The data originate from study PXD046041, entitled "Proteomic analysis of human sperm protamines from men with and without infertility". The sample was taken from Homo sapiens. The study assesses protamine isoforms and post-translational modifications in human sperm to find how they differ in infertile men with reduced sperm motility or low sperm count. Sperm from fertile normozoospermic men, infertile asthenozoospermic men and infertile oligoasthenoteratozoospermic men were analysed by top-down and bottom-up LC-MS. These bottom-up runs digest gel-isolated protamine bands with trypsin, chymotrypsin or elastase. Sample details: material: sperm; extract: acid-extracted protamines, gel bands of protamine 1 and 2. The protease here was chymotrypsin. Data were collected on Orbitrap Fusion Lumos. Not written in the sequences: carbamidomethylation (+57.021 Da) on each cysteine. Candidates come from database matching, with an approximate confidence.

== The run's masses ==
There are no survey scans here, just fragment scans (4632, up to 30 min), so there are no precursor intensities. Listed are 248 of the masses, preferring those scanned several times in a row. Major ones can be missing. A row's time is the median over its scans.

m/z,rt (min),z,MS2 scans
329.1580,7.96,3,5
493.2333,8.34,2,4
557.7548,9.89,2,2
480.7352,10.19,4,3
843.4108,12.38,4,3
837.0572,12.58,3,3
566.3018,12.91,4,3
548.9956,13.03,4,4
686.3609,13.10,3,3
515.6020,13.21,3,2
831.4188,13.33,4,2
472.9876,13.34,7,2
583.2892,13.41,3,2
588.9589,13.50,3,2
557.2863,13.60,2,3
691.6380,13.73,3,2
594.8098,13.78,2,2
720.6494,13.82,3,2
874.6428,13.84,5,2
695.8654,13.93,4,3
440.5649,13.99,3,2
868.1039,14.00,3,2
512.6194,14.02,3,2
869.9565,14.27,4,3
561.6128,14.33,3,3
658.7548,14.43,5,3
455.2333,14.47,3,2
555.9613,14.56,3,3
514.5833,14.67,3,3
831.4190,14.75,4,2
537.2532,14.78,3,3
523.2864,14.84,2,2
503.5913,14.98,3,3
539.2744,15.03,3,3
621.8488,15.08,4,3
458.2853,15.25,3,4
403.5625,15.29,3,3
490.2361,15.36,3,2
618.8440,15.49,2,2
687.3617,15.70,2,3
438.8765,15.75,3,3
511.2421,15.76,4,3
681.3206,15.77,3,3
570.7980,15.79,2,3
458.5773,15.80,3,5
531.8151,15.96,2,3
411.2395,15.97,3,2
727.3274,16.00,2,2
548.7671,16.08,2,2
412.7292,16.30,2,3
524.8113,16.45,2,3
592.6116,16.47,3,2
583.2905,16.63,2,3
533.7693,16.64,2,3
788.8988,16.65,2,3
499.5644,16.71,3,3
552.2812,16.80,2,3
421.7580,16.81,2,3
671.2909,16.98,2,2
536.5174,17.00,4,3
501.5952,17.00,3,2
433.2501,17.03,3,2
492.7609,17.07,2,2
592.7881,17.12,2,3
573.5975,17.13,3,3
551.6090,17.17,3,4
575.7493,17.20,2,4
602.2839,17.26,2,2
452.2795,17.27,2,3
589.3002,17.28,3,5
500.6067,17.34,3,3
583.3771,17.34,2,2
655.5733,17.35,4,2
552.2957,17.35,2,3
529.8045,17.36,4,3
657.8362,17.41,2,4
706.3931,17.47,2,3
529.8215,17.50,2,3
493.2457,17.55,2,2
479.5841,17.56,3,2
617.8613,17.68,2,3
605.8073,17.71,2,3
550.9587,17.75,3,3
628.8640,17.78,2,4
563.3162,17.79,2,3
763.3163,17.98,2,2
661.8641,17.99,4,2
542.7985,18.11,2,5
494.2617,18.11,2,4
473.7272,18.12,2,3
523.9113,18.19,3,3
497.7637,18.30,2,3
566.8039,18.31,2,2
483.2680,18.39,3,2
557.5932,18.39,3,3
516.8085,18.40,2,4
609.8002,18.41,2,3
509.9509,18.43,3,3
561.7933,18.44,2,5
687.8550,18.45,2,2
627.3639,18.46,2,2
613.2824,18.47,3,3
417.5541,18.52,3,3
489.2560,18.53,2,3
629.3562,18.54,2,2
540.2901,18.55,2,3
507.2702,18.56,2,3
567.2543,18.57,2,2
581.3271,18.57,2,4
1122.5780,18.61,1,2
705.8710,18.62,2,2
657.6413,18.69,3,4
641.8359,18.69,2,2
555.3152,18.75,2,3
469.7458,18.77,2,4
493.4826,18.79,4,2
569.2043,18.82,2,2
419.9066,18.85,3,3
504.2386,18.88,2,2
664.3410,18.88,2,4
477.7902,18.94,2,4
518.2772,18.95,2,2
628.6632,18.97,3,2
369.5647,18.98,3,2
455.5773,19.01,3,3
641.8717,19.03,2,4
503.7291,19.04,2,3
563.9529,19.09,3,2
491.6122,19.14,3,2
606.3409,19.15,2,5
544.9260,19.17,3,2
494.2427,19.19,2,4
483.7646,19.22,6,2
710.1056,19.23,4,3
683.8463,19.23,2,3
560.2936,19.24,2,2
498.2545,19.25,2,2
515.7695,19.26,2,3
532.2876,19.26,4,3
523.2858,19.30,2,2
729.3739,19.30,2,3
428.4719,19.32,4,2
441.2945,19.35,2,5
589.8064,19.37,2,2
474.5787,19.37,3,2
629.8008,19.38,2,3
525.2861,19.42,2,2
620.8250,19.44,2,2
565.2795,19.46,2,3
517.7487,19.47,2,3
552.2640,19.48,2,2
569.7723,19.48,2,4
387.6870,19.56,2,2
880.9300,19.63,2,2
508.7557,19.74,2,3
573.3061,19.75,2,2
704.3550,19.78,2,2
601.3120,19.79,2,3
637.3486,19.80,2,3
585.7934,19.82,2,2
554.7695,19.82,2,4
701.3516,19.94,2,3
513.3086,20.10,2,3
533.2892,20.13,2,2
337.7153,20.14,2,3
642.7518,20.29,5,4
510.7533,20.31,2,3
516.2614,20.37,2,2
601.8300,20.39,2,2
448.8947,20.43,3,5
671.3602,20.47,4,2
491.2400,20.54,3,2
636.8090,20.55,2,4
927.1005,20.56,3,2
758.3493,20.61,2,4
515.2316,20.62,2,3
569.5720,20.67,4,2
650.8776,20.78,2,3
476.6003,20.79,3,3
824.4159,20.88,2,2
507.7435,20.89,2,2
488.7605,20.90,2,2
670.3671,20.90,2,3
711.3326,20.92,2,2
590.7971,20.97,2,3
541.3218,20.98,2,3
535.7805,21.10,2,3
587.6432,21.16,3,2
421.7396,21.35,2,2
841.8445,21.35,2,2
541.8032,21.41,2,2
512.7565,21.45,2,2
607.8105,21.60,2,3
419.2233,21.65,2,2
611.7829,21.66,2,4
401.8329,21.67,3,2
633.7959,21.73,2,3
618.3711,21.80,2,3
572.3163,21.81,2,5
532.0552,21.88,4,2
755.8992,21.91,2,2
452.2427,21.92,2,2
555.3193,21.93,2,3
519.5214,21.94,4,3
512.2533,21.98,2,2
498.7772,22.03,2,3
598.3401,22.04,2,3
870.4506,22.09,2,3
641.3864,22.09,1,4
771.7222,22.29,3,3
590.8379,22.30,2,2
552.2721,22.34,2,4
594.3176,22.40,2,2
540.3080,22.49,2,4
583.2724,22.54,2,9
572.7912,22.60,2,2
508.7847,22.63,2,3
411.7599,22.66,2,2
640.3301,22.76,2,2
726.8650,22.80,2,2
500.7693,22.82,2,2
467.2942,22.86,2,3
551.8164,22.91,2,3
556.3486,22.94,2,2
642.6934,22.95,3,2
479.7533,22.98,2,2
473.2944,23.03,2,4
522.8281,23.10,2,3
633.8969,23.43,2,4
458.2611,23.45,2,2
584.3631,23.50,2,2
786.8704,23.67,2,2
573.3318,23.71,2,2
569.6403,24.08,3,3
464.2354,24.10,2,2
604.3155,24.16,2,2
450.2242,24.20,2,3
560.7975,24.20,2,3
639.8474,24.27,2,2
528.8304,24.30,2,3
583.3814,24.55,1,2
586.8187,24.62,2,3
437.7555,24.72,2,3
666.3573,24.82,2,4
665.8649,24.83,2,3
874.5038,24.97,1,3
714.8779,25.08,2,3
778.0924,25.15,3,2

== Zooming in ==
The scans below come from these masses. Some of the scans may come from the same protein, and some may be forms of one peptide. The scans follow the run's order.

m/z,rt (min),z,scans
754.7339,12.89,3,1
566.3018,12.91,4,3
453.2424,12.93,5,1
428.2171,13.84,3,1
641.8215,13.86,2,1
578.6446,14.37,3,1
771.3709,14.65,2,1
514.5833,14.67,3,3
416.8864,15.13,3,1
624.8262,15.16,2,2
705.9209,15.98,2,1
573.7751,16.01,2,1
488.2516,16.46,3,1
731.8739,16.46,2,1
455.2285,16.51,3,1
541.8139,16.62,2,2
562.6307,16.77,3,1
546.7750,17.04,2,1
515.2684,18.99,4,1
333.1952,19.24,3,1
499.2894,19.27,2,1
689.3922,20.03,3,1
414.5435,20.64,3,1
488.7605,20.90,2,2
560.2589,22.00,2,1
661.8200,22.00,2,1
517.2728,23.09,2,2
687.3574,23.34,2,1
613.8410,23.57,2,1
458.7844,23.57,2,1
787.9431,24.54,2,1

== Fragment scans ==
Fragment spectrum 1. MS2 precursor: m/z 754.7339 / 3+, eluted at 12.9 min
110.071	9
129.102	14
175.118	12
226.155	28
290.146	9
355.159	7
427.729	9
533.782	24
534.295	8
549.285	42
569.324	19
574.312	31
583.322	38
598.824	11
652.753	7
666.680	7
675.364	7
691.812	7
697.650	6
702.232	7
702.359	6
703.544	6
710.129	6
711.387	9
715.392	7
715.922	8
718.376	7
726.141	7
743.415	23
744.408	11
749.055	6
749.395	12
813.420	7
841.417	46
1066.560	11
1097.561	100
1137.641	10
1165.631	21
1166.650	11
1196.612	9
Ions assigned: y1+ +R = 175.118; y2+ +D = 290.146; y6+ = 743.415; y9+ +PEQ = 1097.561; y9++ = 549.285; y10+ +V = 1196.612; y10++ = 598.824; y12++ +PK = 711.387; b7+ = 841.417; b9+ +PK = 1066.560; b9++ = 533.782; b10+ +V = 1165.631; b10++ = 583.322; y7-NH3++ = 427.729; b10-H2O++ = 574.312; a7+ = 813.420; a10+ = 1137.641; p-NH3+++ = 749.055; internal PK = 226.155; internal PEQ = 355.159; p-NH3+++ isotope = 749.395
Ranked matches:
- KRDQSPEPKVPEQPVKEDR (90%)

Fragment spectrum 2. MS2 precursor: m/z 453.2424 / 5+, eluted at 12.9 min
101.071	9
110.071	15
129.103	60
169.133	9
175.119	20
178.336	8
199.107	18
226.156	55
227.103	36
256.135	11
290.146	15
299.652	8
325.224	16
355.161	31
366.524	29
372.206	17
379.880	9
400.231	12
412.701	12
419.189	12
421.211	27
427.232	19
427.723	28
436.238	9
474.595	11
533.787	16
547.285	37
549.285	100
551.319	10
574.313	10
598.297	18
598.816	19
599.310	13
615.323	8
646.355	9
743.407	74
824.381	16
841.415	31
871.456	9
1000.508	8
The same neutral mass as scan 1, at another charge and at about the same time. Recurring here: that scan's b7+, b9++, y1+, y2+, y6+, y9++ and y10++.
Ions assigned: y1+ +R = 175.119; y2+ +D = 290.146; y3+ +E = 419.189; y4+ +K = 547.285; y5+ +V = 646.355; y6+ +P = 743.407; y6++ = 372.206; y7+ +Q = 871.456; y7++ = 436.238; y8+ +E = 1000.508; y9++ +P = 549.285; y9+++ = 366.524; y10++ +V = 598.816; y12+++ +PK = 474.595; b3+ +KRD = 400.231; b5+ +QS = 615.323; b7+ +PE = 841.415; b7++ = 421.211; b9++ +PK = 533.787; y7-H2O++ = 427.232; y7-NH3++ = 427.723; b4-NH3++ = 256.135; b5-NH3+ = 598.297; b5-NH3++ = 299.652; b7-NH3+ = 824.381; b7-NH3++ = 412.701; b10-H2O++ = 574.313; internal PE-CO = 199.107; internal PK = 226.156; internal PE = 227.103; internal PKV = 325.224; internal PEQ = 355.161; internal PEPKV = 551.319; imm(Q) = 101.071
Ranked matches:
- KRDQSPEPKVPEQPVKEDR (99%)

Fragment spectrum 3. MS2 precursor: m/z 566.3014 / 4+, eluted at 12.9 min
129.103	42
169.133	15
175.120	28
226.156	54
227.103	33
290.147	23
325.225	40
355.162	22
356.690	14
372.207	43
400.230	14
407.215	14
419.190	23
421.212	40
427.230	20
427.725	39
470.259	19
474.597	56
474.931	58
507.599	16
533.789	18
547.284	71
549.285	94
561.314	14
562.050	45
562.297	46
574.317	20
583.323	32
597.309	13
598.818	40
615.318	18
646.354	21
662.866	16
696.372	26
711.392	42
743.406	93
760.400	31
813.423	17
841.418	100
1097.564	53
The same neutral mass as scan 2, at another charge and at about the same time. Shared peaks include that scan's y3+, y4+, y5+, y6+, y6++, y9++, y10++ and y12+++.
Ions assigned: y1+ +R = 175.120; y2+ +D = 290.147; y3+ +E = 419.190; y4+ +K = 547.284; y5+ +V = 646.354; y6+ +P = 743.406; y6++ = 372.207; y9+ +PEQ = 1097.564; y9++ = 549.285; y10++ +V = 598.818; y11++ +K = 662.866; y12++ +P = 711.392; y12+++ = 474.597; b3+ +KRD = 400.230; b5+ +QS = 615.318; b6++ +P = 356.690; b7+ +E = 841.418; b7++ = 421.212; b9++ +PK = 533.789; b10++ +V = 583.323; b12++ +PE = 696.372; b13++ +Q = 760.400; y7-H2O++ = 427.230; y7-NH3++ = 427.725; b5-H2O+ = 597.309; b10-H2O++ = 574.317; a7+ = 813.423; p-NH3++++ = 562.050; internal PK = 226.156; internal PE = 227.103; internal PKV = 325.225; internal PEQ = 355.162; y12+++ isotope = 474.931; p-NH3++++ isotope = 562.297
Ranked matches:
- KRDQSPEPKVPEQPVKEDR (99%)

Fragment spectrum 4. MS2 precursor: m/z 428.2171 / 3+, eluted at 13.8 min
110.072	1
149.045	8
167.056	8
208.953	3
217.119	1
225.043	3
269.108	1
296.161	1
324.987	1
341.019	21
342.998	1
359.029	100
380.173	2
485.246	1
Ions assigned: y2+ +PT = 217.119; b2+ +MH = 269.108; b6++ = 380.173; b8++ +PL = 485.246; y3-H2O+ = 296.161; imm(H) = 110.072
Ranked matches:
- MHQPHQPLPPT (90%)

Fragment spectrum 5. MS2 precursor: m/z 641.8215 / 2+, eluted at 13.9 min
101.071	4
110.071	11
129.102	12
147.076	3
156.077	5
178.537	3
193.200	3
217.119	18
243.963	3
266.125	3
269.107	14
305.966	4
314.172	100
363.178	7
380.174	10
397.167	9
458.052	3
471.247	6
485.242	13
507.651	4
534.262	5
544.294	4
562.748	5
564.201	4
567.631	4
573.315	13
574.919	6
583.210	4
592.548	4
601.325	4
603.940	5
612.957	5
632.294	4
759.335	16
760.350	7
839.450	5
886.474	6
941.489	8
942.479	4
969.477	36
The same neutral mass as scan 4, in a different charge state and at about the same time. The peaks in common include scan 4's b2+, b6++, b8++ and y2+.
Ions assigned: y2+ +PT = 217.119; y3+ +P = 314.172; y8+ = 886.474; b2+ +MH = 269.107; b3+ +Q = 397.167; b6+ +PHQ = 759.335; b6++ = 380.174; b8+ +PL = 969.477; b8++ = 485.242; internal HQ = 266.125; internal HQP = 363.178; internal PHQPL = 573.315; imm(Q) = 101.071; imm(H) = 110.071
Ranked matches:
- MHQPHQPLPPT (99%)

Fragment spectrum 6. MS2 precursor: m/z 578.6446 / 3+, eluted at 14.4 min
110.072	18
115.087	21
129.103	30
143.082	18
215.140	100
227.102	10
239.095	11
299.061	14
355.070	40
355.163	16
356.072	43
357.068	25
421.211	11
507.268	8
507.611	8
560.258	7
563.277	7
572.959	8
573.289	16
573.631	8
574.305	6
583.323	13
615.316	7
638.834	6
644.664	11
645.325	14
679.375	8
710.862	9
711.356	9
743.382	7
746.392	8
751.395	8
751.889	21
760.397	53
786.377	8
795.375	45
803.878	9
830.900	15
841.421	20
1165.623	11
Relative to scan 2, the neutral mass is about 528.26 Da lighter. Shared peaks include that scan's b5+, b7+ and b7++. Shifted by that mass: that scan's y6+ to 215.140 (y2+ here).
Ions assigned: y2+ +PV = 215.140; b5+ = 615.316; b7+ +PE = 841.421; b7++ = 421.211; b10+ +PKV = 1165.623; b10++ = 583.323; b13++ +PEQ = 760.397; b10-H2O++ = 574.305; b13-H2O++ = 751.395; b13-NH3++ = 751.889; p-NH3+++ = 572.959; internal PEQ = 355.163; internal PKVPEQ = 679.375; p-NH3+++ isotope = 573.289
Ranked matches:
- KRDQSPEPKVPEQPV (90%)

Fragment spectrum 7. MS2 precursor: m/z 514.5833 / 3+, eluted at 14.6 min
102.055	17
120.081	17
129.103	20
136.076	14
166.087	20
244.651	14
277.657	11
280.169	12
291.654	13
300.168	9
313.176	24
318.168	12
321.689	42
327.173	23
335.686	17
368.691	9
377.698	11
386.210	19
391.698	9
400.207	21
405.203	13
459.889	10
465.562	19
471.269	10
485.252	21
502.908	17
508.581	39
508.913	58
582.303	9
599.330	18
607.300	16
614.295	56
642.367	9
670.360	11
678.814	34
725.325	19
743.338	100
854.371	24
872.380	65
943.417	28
Ions assigned: y1+ +F = 166.087; y3+ +RY = 485.252; y4+ +E = 614.295; y5+ +E = 743.338; y6+ +E = 872.380; y7+ +A = 943.417; y10++ +REQ = 678.814; b4+ = 471.269; b5+ +Q = 599.330; b5++ = 300.168; b6+ +A = 670.360; b6++ = 335.686; b7++ +E = 400.207; b10++ +EER = 607.300; y5-H2O+ = 725.325; y6-H2O+ = 854.371; b5-NH3+ = 582.303; b5-NH3++ = 291.654; b6-NH3++ = 327.173; b7-NH3++ = 391.698; a6+ = 642.367; p-H2O+++ = 508.581; p-NH3+++ = 508.913; imm(E) = 102.055; imm(F) = 120.081; imm(Y) = 136.076
Ranked matches:
- GKREQAEEERYF (99%)

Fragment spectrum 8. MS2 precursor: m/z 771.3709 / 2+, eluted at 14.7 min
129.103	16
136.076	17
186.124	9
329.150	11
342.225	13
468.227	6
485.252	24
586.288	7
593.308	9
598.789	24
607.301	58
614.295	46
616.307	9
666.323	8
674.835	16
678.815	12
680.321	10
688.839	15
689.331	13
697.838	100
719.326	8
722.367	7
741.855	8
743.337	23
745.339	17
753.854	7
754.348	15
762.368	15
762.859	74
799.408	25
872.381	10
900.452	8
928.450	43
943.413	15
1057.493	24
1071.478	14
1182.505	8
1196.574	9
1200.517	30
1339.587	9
Same neutral mass as scan 7, in a different charge state and at about the same time. The peaks in common include that scan's b10++, y3+, y4+, y5+, y6+, y7+ and y10++.
Ions assigned: y2+ +YF = 329.150; y3+ +R = 485.252; y4+ +E = 614.295; y5+ +E = 743.337; y6+ +E = 872.381; y7+ +A = 943.413; y8+ +Q = 1071.478; y9+ +E = 1200.517; y10++ +R = 678.815; b2+ +GK = 186.124; b3+ +R = 342.225; b7+ = 799.408; b8+ +E = 928.450; b9+ +E = 1057.493; b10++ +R = 607.301; b11++ +Y = 688.839; y3-NH3+ = 468.227; y9-H2O+ = 1182.505; y10-NH3+ = 1339.587; b10-NH3+ = 1196.574; b10-NH3++ = 598.789; b11-NH3++ = 680.321; a8+ = 900.452; p-H2O++ = 762.368; p-NH3++ = 762.859; imm(Y) = 136.076
Ranked matches:
- GKREQAEEERYF (99%)

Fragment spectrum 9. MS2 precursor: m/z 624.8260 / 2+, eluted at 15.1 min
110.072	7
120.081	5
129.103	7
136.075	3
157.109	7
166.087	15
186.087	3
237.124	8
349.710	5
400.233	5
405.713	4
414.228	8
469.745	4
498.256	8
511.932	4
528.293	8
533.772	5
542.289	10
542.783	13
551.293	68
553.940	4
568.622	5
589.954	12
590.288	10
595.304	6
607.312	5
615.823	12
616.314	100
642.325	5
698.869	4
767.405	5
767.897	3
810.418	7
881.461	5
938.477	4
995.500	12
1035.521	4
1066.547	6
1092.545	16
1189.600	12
Ions assigned: y1+ +F = 166.087; y2+ +A = 237.124; y11+ = 1035.521; y12+ +G = 1092.545; b7++ = 349.710; b8++ +E = 414.228; b12++ = 542.289; b8-NH3+ = 810.418; b8-NH3++ = 405.713; b9-NH3+ = 881.461; b10-NH3+ = 938.477; b10-NH3++ = 469.745; b11-NH3+ = 995.500; b11-NH3++ = 498.256; b12-NH3+ = 1066.547; b12-NH3++ = 533.772; p-H2O++ = 615.823; p-NH3++ = 616.314; internal GAG = 186.087; imm(F) = 120.081
Ranked matches:
- RGAGSIREAGGAF (99%)

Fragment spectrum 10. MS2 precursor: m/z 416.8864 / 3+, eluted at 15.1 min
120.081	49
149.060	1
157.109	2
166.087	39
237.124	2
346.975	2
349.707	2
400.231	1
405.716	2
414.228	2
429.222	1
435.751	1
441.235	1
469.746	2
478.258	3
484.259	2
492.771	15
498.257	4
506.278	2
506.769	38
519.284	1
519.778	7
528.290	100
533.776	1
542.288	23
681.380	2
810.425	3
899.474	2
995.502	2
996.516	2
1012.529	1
Same neutral mass as scan 9, in a different charge state and at about the same time. Recurring here: that scan's b7++, b8++, b12++, y1+ and y2+.
Ions assigned: y1+ +F = 166.087; y2+ +A = 237.124; b5+ = 429.222; b7++ +IR = 349.707; b8++ +E = 414.228; b10++ +AG = 478.258; b11+ +G = 1012.529; b11++ = 506.769; b12++ +A = 542.288; b7-NH3+ = 681.380; b8-NH3+ = 810.425; b8-NH3++ = 405.716; b9-NH3++ = 441.235; b10-NH3++ = 469.746; b11-NH3+ = 995.502; b11-NH3++ = 498.257; b12-NH3++ = 533.776; imm(F) = 120.081
Ranked matches:
- RGAGSIREAGGAF (99%)

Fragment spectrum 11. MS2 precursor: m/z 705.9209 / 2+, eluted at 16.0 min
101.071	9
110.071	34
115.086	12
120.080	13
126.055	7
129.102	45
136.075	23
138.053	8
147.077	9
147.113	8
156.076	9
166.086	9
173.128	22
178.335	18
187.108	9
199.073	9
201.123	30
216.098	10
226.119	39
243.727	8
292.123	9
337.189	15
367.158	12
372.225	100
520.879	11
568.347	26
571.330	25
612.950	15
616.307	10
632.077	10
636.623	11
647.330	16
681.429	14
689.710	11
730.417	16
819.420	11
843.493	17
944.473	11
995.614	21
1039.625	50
Ions assigned: y1+ +K = 147.113; y3+ +PQ = 372.225; y5+ +PV = 568.347; y6+ +L = 681.429; y9+ +SKV = 995.614; b2+ +SL = 201.123; b7+ = 730.417; b8+ +L = 843.493; b10+ +PV = 1039.625; y1-H2O+ = 129.102; a2+ = 173.128; internal SQ = 216.098; internal PQ = 226.119; imm(Q) = 101.071
Ranked matches:
- SLSQSKVLPVPQK (99%)

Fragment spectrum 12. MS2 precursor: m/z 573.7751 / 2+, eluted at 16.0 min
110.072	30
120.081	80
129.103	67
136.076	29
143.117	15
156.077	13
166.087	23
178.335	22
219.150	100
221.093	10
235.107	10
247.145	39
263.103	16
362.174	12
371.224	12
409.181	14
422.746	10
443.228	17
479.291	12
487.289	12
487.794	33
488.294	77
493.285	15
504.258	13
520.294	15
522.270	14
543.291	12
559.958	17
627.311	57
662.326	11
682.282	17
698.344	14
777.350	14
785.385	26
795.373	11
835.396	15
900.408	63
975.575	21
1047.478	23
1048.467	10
Ions assigned: y4+ = 443.228; y6+ +PS = 627.311; y7+ +A = 698.344; y8+ +S = 785.385; y9+ +D = 900.408; y10+ +F = 1047.478; b2+ +VF = 247.145; b3+ +D = 362.174; a2+ = 219.150; internal FD-CO = 235.107; internal FD = 263.103; internal PSHS = 409.181; internal PSHSI = 522.270; imm(H) = 110.072; imm(F) = 120.081
Ranked matches:
- VFDSAPSHSIS (99%)

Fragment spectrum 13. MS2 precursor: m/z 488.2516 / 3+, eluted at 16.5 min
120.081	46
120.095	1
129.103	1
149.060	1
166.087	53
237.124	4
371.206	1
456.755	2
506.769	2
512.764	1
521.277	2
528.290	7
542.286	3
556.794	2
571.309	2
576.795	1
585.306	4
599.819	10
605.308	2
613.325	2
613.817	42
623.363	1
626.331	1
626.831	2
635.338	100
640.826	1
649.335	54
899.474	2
Relative to scan 9, the neutral mass is about 214.10 Da heavier. Shared peaks include that scan's y1+ and y2+. Shifted by that mass, divided by the ion's charge: scan 9's b7++ to 456.755 (b9++ here), b8++ to 521.277 (b10++ here), b12++ to 649.335 (b14++ here).
Ions assigned: y1+ +F = 166.087; y2+ +A = 237.124; b3+ +VDR = 371.206; b9++ = 456.755; b10++ +E = 521.277; b11++ +A = 556.794; b12++ +G = 585.306; b13++ +G = 613.817; b14++ +A = 649.335; b10-NH3++ = 512.764; b12-NH3++ = 576.795; b13-NH3++ = 605.308; b14-NH3++ = 640.826; imm(F) = 120.081
Ranked matches:
- VDRGAGSIREAGGAF (99%)

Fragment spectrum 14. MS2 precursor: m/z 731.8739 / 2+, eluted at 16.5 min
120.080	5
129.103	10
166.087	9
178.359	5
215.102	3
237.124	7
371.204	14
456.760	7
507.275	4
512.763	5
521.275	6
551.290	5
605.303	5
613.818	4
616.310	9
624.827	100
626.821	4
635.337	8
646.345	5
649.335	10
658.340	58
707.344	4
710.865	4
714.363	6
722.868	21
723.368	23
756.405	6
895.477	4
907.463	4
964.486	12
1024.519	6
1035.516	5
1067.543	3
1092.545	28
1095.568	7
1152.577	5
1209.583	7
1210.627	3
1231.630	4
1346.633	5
The same neutral mass as scan 13, at another charge and at about the same time. Shared peaks include scan 13's b3+, b9++, b10++, b13++, b14++, y1+ and y2+.
Ions assigned: y1+ +F = 166.087; y2+ +A = 237.124; y7+ = 707.344; y9+ +SI = 907.463; y10+ +G = 964.486; y11+ +A = 1035.516; y12+ +G = 1092.545; y13++ +R = 624.827; b2+ +VD = 215.102; b3+ +R = 371.204; b8+ = 756.405; b9++ +R = 456.760; b10++ +E = 521.275; b13++ +AGG = 613.818; b14++ +A = 649.335; y13-NH3+ = 1231.630; y13-NH3++ = 616.310; y14-NH3+ = 1346.633; b9-NH3+ = 895.477; b10-NH3+ = 1024.519; b10-NH3++ = 512.763; b12-NH3+ = 1152.577; b13-NH3++ = 605.303; p-H2O++ = 722.868; p-NH3++ = 723.368; imm(F) = 120.080
Ranked matches:
- VDRGAGSIREAGGAF (99%)

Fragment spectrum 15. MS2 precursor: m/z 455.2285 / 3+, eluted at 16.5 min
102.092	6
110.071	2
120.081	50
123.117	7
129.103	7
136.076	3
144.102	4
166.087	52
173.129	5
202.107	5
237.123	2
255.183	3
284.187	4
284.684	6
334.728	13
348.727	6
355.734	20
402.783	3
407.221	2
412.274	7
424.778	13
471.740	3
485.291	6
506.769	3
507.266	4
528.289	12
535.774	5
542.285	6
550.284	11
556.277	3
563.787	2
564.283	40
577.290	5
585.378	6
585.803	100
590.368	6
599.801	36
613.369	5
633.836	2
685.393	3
Compared with scan 13, this peptide measures about 99.07 Da lighter. Shared peaks include that scan's y1+ and y2+. Shifted by that mass, divided by the ion's charge: scan 13's b9++ to 407.221 (b8++ here), b10++ to 471.740 (b9++ here), b11++ to 507.266 (b10++ here), b12++ to 535.774 (b11++ here), b13++ to 564.283 (b12++ here).
Ions assigned: y1+ +F = 166.087; y2+ +A = 237.123; b8++ = 407.221; b9++ +E = 471.740; b10++ +A = 507.266; b11++ +G = 535.774; b12++ +G = 564.283; b13++ +A = 599.801; imm(F) = 120.081
Ranked matches:
- DRGAGSIREAGGAF (90%)

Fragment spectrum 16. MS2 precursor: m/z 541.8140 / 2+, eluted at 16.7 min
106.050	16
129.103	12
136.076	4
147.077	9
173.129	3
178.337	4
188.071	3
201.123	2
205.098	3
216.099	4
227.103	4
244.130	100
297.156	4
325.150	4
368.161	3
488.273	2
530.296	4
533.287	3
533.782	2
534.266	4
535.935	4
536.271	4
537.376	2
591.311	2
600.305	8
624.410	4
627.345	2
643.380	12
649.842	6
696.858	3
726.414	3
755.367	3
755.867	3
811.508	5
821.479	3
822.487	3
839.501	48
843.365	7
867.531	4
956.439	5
Ions assigned: y1+ +Q = 147.077; y2+ +P = 244.130; y8+ = 867.531; b2+ +SQ = 216.099; b5+ +SKV = 530.296; b6+ +L = 643.380; b8+ +PV = 839.501; y2-NH3+ = 227.103; a8+ = 811.508
Ranked matches:
- SQSKVLPVPQ (99%)

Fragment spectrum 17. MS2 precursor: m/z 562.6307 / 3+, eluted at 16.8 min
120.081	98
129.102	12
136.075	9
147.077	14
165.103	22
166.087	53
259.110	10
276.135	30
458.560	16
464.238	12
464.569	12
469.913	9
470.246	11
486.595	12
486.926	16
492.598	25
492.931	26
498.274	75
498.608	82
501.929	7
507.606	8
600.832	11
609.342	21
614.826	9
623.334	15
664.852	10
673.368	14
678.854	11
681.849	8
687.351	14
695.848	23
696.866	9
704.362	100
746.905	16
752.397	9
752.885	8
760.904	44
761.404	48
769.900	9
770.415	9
Ions assigned: y1+ +F = 166.087; b2+ +FQ = 276.135; b11++ = 704.362; b12++ +I = 760.904; b2-NH3+ = 259.110; b11-NH3++ = 695.848; b12-NH3++ = 752.397; imm(F) = 120.081; b12++ isotope = 761.404
Ranked matches:
- FQQFRKSKENNIF (90%)

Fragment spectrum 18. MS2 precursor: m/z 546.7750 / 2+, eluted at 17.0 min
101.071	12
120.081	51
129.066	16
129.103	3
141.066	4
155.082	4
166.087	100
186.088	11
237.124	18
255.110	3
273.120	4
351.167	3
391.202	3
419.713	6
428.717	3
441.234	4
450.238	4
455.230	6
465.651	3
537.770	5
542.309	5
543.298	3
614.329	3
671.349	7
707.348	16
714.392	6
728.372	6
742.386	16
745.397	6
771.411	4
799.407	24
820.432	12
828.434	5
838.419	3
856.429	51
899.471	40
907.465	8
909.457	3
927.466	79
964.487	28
Compared with scan 10, this peptide measures about 156.10 Da lighter. Shared peaks include scan 10's y1+ and y2+. Shifted by that mass, divided by the ion's charge: scan 10's b5+ to 273.120 (b4+ here), b11+ to 856.429 (b10+ here), b11++ to 428.717 (b10++ here).
Ions assigned: y1+ +F = 166.087; y2+ +A = 237.124; y4+ +GG = 351.167; y7+ +REA = 707.348; y8+ +I = 820.432; y9+ +S = 907.465; y10+ +G = 964.487; b2+ +GA = 129.066; b3+ +G = 186.088; b4+ +S = 273.120; b6+ +IR = 542.309; b7+ +E = 671.349; b8+ +A = 742.386; b9+ +G = 799.407; b10+ +G = 856.429; b10++ = 428.717; b11+ +A = 927.466; b4-H2O+ = 255.110; b9-H2O++ = 391.202; b10-H2O+ = 838.419; b10-H2O++ = 419.713; b11-H2O+ = 909.457; b11-H2O++ = 455.230; a2+ = 101.071; a8+ = 714.392; a9+ = 771.411; a10+ = 828.434; a11+ = 899.471; p-H2O++ = 537.770; imm(F) = 120.081
Ranked matches:
- GAGSIREAGGAF (99%)

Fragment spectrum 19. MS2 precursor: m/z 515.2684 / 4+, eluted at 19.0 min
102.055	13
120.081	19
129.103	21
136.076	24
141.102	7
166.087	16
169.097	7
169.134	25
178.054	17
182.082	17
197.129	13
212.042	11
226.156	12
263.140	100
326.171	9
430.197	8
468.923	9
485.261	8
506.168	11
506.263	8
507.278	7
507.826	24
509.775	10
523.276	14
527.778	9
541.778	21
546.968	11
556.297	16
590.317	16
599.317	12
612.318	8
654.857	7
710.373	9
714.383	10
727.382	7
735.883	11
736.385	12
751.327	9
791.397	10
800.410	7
Ions assigned: y1+ +F = 166.087; y2+ +P = 263.140; b2+ +AP = 169.097; b9++ = 541.778; b12++ +PKY = 735.883; b13+++ +P = 523.276; b14+++ +V = 556.297; b15+++ +E = 599.317; a2+ = 141.102; internal PV-CO = 169.134; internal PV = 197.129; internal PK = 226.156; internal PVE = 326.171; internal PKYPVE = 714.383; imm(E) = 102.055; imm(F) = 120.081; imm(Y) = 136.076; b12++ isotope = 736.385
Ranked matches:
- APKHKEM(+15.99)PFPKYPVEPF (90%)

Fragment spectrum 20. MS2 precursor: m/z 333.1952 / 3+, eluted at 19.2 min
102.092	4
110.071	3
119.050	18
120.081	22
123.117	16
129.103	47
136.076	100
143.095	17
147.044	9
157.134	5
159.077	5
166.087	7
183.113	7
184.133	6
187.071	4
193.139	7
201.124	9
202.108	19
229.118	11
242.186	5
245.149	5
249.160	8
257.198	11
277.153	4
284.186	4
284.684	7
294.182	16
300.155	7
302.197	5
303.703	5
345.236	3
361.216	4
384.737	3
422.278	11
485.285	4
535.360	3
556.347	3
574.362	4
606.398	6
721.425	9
Ions assigned: y1+ +F = 166.087; y2+ +K = 294.182; y3+ +K = 422.278; y4+ +I = 535.360; y5+ +A = 606.398; y5++ = 303.703; y6+ +D = 721.425; y6++ = 361.216; b2+ +YL = 277.153; a2+ = 249.160; internal DA-CO = 159.077; internal DA = 187.071; internal LD-CO = 201.124; internal LD = 229.118; internal IK = 242.186; internal KK = 257.198; internal LDA = 300.155; imm(F) = 120.081; imm(Y) = 136.076
Ranked matches:
- YLDAIKKF (99%)

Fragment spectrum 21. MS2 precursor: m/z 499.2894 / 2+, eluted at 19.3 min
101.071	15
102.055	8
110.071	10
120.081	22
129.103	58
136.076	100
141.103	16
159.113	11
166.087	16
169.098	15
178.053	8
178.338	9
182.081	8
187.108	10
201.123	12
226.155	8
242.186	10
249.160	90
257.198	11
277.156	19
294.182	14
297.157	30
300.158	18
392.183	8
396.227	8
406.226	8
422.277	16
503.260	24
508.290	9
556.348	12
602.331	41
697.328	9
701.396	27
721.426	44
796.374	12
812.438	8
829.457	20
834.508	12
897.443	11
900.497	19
The same neutral mass as scan 20, at another charge and at about the same time. Shared peaks include that scan's b2+, y1+, y2+, y3+ and y6+.
Ions assigned: y1+ +F = 166.087; y2+ +K = 294.182; y3+ +K = 422.277; y6+ +DAI = 721.426; y7+ +L = 834.508; b2+ +YL = 277.156; b3+ +D = 392.183; a2+ = 249.160; internal IK = 242.186; internal KK = 257.198; internal LDA = 300.158; imm(F) = 120.081; imm(Y) = 136.076
Ranked matches:
- YLDAIKKF (99%)

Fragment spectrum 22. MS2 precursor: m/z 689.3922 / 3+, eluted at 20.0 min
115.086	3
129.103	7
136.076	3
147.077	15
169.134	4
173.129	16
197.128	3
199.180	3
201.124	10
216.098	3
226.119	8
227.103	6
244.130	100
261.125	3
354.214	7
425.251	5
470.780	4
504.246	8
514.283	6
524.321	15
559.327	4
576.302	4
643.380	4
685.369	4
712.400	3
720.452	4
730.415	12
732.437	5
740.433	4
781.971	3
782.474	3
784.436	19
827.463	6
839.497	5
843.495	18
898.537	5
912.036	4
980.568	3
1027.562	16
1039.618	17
Against scan 11, this peptide measures about 655.33 Da heavier. The peaks in common include that scan's b2+, b7+, b8+ and b10+. Moved by the same mass: scan 11's y3+ to 1027.562 (y9+ here).
Ions assigned: y1+ +Q = 147.077; y2+ +P = 244.130; y4+ +PY = 504.246; y9+ = 1027.562; y9++ = 514.283; y14++ = 782.474; b2+ +SL = 201.124; b7+ = 730.415; b8+ +L = 843.495; b9++ +P = 470.780; b10+ +V = 1039.618; b14++ = 732.437; b15++ +V = 781.971; b17++ +PY = 912.036; y2-H2O+ = 226.119; y2-NH3+ = 227.103; b7-H2O+ = 712.400; a2+ = 173.129; internal PV-CO = 169.134; internal PV = 197.128; internal SQ = 216.098; internal PY = 261.125; internal PQK = 354.214; internal PQKA = 425.251; internal PQKAV = 524.321; imm(Y) = 136.076
Ranked matches:
- SLSQSKVLPVPQKAVPYPQ (99%)

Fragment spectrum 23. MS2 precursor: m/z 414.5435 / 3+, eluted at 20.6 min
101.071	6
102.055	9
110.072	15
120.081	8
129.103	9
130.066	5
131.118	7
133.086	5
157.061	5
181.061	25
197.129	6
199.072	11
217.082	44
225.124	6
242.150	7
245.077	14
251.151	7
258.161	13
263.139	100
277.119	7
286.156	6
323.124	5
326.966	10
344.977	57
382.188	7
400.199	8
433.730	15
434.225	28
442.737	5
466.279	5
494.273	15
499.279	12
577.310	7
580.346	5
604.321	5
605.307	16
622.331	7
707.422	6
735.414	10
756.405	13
Ions assigned: y2+ +PF = 263.139; y3+ +H = 400.199; y6+ +DKI = 756.405; y7++ +Q = 442.737; y8++ +L = 499.279; b2+ +DE = 245.077; y3-H2O+ = 382.188; y7-H2O++ = 433.730; y7-NH3++ = 434.225; a2+ = 217.082; internal LQ = 242.150; internal IH = 251.151; internal DKIH = 494.273; imm(Q) = 101.071; imm(E) = 102.055; imm(H) = 110.072; imm(F) = 120.081
Ranked matches:
- DELQDKIHPF (99%)

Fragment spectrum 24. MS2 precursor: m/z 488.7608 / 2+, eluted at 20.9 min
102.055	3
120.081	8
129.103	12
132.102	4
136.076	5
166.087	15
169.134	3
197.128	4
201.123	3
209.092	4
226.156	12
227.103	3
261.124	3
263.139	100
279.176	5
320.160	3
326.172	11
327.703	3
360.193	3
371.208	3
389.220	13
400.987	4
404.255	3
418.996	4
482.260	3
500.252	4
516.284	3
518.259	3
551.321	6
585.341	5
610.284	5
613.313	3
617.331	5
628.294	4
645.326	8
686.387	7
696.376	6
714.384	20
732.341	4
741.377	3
Ions assigned: y1+ +F = 166.087; y2+ +P = 263.139; b2+ +PK = 226.156; b3+ +Y = 389.220; b5+ +PV = 585.341; b6+ +E = 714.384; b3-H2O+ = 371.208; b6-H2O+ = 696.376; a6+ = 686.387; internal PV-CO = 169.134; internal PV = 197.128; internal EP-H2O = 209.092; internal EP = 227.103; internal YP = 261.124; internal PVE = 326.172; internal YPV = 360.193; imm(E) = 102.055; imm(F) = 120.081; imm(Y) = 136.076
Ranked matches:
- PKYPVEPF (99%)

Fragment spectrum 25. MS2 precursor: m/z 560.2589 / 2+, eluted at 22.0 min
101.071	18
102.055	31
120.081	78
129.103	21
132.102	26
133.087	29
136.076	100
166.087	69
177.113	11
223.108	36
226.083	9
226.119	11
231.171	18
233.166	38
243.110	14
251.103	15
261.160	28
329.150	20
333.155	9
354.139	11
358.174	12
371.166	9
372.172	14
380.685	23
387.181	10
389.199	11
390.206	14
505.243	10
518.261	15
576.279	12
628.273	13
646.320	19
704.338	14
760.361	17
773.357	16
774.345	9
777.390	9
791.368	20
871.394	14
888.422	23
Ions assigned: y1+ +F = 166.087; y2+ +Y = 329.150; b3+ +DKN = 358.174; b4+ +F = 505.243; b5+ +A = 576.279; b6+ +Q = 704.338; b7+ +S = 791.368; b2-H2O+ = 226.119; b7-H2O+ = 773.357; b7-NH3+ = 774.345; b7-H2O++ = 387.181; internal SY-CO = 223.108; internal SY = 251.103; internal NFA = 333.155; imm(Q) = 101.071; imm(F) = 120.081; imm(Y) = 136.076
Ranked matches:
- DKNFAQSYF (99%)

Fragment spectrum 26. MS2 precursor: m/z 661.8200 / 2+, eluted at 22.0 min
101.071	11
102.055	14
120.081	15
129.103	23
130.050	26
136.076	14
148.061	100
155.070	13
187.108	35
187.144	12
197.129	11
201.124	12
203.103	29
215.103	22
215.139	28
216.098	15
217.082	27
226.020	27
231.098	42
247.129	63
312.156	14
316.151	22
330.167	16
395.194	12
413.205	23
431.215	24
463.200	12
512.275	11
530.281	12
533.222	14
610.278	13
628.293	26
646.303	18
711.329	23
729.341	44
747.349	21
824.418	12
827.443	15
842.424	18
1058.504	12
Ions assigned: y1+ +E = 148.061; y2+ +V = 247.129; y4+ +TD = 463.200; b2+ +TE = 231.098; b5+ +SQS = 533.222; b6+ +L = 646.303; b7+ +T = 747.349; y1-H2O+ = 130.050; b6-H2O+ = 628.293; b7-H2O+ = 729.341; b8-H2O+ = 842.424; b10-H2O+ = 1058.504; a2+ = 203.103; internal DV-CO = 187.108; internal LT-CO = 187.144; internal LT-H2O = 197.129; internal SL = 201.124; internal DV = 215.103; internal LT = 215.139; internal SQ = 216.098; internal ES = 217.082; internal LTD-H2O = 312.156; internal TDV = 316.151; internal LTD = 330.167; internal TLTD = 431.215; imm(Q) = 101.071; imm(E) = 102.055
Ranked matches:
- TESQSLTLTDVE (99%)

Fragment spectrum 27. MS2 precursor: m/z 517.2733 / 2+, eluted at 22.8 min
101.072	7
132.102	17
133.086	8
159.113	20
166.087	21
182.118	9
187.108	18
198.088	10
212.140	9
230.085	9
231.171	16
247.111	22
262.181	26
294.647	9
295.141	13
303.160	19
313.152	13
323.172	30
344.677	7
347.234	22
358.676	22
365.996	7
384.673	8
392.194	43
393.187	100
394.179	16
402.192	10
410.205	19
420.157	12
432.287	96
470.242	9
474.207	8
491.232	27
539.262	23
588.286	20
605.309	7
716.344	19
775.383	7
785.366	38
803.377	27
Ions assigned: y1+ +L = 132.102; y2+ +V = 231.171; b2+ +VM(+15.99) = 247.111; b3+ +F = 394.179; b4+ +P = 491.232; b5+ +P = 588.286; b6+ +Q = 716.344; b7+ +S = 803.377; b7-H2O+ = 785.366; a7+ = 775.383; internal PQS-H2O = 295.141; internal PQS = 313.152; internal PPQ = 323.172; internal PPQS = 410.205; internal FPPQ = 470.242; imm(Q) = 101.072
Ranked matches:
- VM(+15.99)FPPQSVL (99%)

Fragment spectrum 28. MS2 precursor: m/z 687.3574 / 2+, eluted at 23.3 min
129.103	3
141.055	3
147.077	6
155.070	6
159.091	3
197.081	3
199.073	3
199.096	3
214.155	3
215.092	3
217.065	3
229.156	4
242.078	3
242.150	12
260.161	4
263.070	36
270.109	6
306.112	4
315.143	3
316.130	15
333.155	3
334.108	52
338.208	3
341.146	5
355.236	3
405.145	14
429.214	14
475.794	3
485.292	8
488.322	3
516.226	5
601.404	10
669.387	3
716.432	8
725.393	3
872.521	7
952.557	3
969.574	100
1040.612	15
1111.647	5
Ions assigned: y4+ = 488.322; y5+ +L = 601.404; y6+ +D = 716.432; y8+ +GV = 872.521; y9+ +P = 969.574; y9++ = 485.292; y10+ +A = 1040.612; y11+ +A = 1111.647; b2+ +M(+15.99)D = 263.070; b3+ +A = 334.108; b4+ +A = 405.145; b2-CH4SO+ = 199.073; b3-CH4SO+ = 270.109; b4-CH4SO+ = 341.146; a3+ = 306.112
Ranked matches:
- M(+15.99)DAAPGVDLTRVL (80%)
- M(+15.99)DAAPGVDLSRIL (10%)
More than one peptide fits the precursor and some of the fragments.

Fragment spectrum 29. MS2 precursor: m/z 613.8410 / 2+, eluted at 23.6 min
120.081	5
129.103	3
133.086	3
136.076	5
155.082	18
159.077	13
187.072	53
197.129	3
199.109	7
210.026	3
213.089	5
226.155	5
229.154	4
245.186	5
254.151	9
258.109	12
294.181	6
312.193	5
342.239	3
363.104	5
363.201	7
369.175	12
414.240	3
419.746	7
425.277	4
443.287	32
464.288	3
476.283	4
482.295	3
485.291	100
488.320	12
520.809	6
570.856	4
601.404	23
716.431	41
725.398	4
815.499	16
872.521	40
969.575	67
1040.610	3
Ions assigned: y4+ = 488.320; y5+ +L = 601.404; y6+ +D = 716.431; y7+ +V = 815.499; y8+ +G = 872.521; y9+ +P = 969.575; y9++ = 485.291; y10+ +A = 1040.610; y10++ = 520.809; b2+ +DA = 187.072; b3+ +A = 258.109; y9-H2O++ = 476.283; a2+ = 159.077; internal PG = 155.082; internal PGV = 254.151; internal PGVD = 369.175
Ranked matches:
- DAAPGVDLTRVL (75%)
- DAAPGVDLSRIL (15%)
More than one peptide fits the precursor and some of the fragments.

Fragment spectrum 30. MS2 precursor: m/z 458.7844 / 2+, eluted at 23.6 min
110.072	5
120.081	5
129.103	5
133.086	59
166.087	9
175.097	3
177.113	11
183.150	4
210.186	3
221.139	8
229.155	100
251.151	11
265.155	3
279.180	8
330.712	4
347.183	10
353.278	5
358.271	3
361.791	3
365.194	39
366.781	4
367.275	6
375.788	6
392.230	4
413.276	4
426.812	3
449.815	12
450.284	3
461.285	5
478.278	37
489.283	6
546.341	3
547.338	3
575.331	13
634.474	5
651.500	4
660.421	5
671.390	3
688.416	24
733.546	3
Ions assigned: y2+ +PL = 229.155; b3+ +NLH = 365.194; b4+ +L = 478.278; b5+ +P = 575.331; b6+ +L = 688.416; b3-H2O+ = 347.183; b6-NH3+ = 671.390; a4+ = 450.284; a5+ = 547.338; a6+ = 660.421; internal LH = 251.151; internal LHLP = 461.285; imm(H) = 110.072
Ranked matches:
- NLHLPLPL (98%)

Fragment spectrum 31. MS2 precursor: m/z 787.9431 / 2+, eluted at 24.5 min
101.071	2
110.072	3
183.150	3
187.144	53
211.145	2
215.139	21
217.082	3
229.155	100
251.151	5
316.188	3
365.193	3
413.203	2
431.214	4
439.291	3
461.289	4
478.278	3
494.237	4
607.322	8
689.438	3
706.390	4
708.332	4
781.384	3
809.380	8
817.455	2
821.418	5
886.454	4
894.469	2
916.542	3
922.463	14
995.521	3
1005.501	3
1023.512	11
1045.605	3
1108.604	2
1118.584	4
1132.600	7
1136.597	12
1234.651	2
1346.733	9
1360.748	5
Against scan 30, the neutral mass is about 658.32 Da heavier. Shared peaks include scan 30's y2+. Shifted by that mass: scan 30's b3+ to 1023.512 (b9+ here), b4+ to 1136.597 (b10+ here), b6+ to 1346.733 (b12+ here).
Ions assigned: y2+ +PL = 229.155; y4+ +PL = 439.291; y6+ +HL = 689.438; y9+ +ENL = 1045.605; y12+ +TDV = 1360.748; b2+ +TL = 215.139; b3+ +T = 316.188; b4+ +D = 431.214; b8+ = 886.454; b9+ +H = 1023.512; b10+ +L = 1136.597; b12+ +PL = 1346.733; y2-H2O+ = 211.145; b4-H2O+ = 413.203; b9-H2O+ = 1005.501; b10-H2O+ = 1118.584; a2+ = 187.144; a9+ = 995.521; a10+ = 1108.604; internal TD = 217.082; internal LH = 251.151; internal NLH = 365.193; internal LHLP = 461.289; internal NLHL = 478.278; internal ENLH = 494.237; imm(H) = 110.072
Ranked matches:
- TLTDVENLHLPLPL (99%)

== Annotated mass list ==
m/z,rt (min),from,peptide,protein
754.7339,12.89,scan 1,KRDQSPEPKVPEQPVKEDR,AKAP3
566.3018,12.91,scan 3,KRDQSPEPKVPEQPVKEDR,AKAP3
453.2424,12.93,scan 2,KRDQSPEPKVPEQPVKEDR,AKAP3
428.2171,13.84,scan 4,MHQPHQPLPPT,"CSN2 of Bos taurus, a contaminant"
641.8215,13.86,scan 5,MHQPHQPLPPT,"CSN2 of Bos taurus, a contaminant"
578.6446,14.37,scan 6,KRDQSPEPKVPEQPV,AKAP3
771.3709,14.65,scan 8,GKREQAEEERYF,ATP5IF1
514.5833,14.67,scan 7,GKREQAEEERYF,ATP5IF1
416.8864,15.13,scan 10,RGAGSIREAGGAF,ATP5IF1
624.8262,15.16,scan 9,RGAGSIREAGGAF,ATP5IF1
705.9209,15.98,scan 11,SLSQSKVLPVPQK,"CSN2 of Bos taurus, a contaminant"
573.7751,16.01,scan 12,VFDSAPSHSIS,CIMAP1A
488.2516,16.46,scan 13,VDRGAGSIREAGGAF,ATP5IF1
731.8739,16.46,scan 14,VDRGAGSIREAGGAF,ATP5IF1
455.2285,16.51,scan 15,DRGAGSIREAGGAF,ATP5IF1
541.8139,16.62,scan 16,SQSKVLPVPQ,"CSN2 of Bos taurus, a contaminant"
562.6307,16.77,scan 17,FQQFRKSKENNIF,SERPINB3 (or a close relative)
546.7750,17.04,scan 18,GAGSIREAGGAF,ATP5IF1
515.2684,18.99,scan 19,APKHKEM(+15.99)PFPKYPVEPF,"CSN2 of Bos taurus, a contaminant"
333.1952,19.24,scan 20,YLDAIKKF,SERPINB3 (or a close relative)
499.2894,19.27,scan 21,YLDAIKKF,SERPINB3 (or a close relative)
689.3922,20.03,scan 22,SLSQSKVLPVPQKAVPYPQ,"CSN2 of Bos taurus, a contaminant"
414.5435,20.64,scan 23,DELQDKIHPF,"CSN2 of Bos taurus, a contaminant"
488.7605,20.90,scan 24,PKYPVEPF,"CSN2 of Bos taurus, a contaminant"
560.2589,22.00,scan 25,DKNFAQSYF,SPATA32
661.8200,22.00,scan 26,TESQSLTLTDVE,"CSN2 of Bos taurus, a contaminant"
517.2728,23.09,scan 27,VM(+15.99)FPPQSVL,"CSN2 of Bos taurus, a contaminant"
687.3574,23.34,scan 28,M(+15.99)DAAPGVDLTRVL (uncertain),-
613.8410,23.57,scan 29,DAAPGVDLTRVL (uncertain),-
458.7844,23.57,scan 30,NLHLPLPL,"CSN2 of Bos taurus, a contaminant"
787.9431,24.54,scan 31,TLTDVENLHLPLPL,"CSN2 of Bos taurus, a contaminant"

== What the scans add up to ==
- Scans 1, 2, 3 and 6: 2 peptides of A-kinase anchor protein 3 (AKAP3, O75969). These scans cover residues 608-626 of its 853 residues.
- Scans 4, 5, 11, 16, 19, 22, 23, 24, 26, 27, 30 and 31: 11 peptides of Beta-casein (CSN2, P02666, Bos taurus), a common contaminant. These scans cover residues 58-67, 118-154 and 159-197 of its 224 residues.
- Scans 7, 8, 9, 10, 13, 14, 15 and 18: 5 peptides of ATPase inhibitor, mitochondrial (ATP5IF1, Q9UII2). These scans cover residues 33-59 of its 106 residues.
- Scans 17, 20 and 21: 2 peptides of Serpin B3 (SERPINB3, P29508). These scans cover residues 16-28 and 119-126 of its 390 residues. Each could also come from a close relative.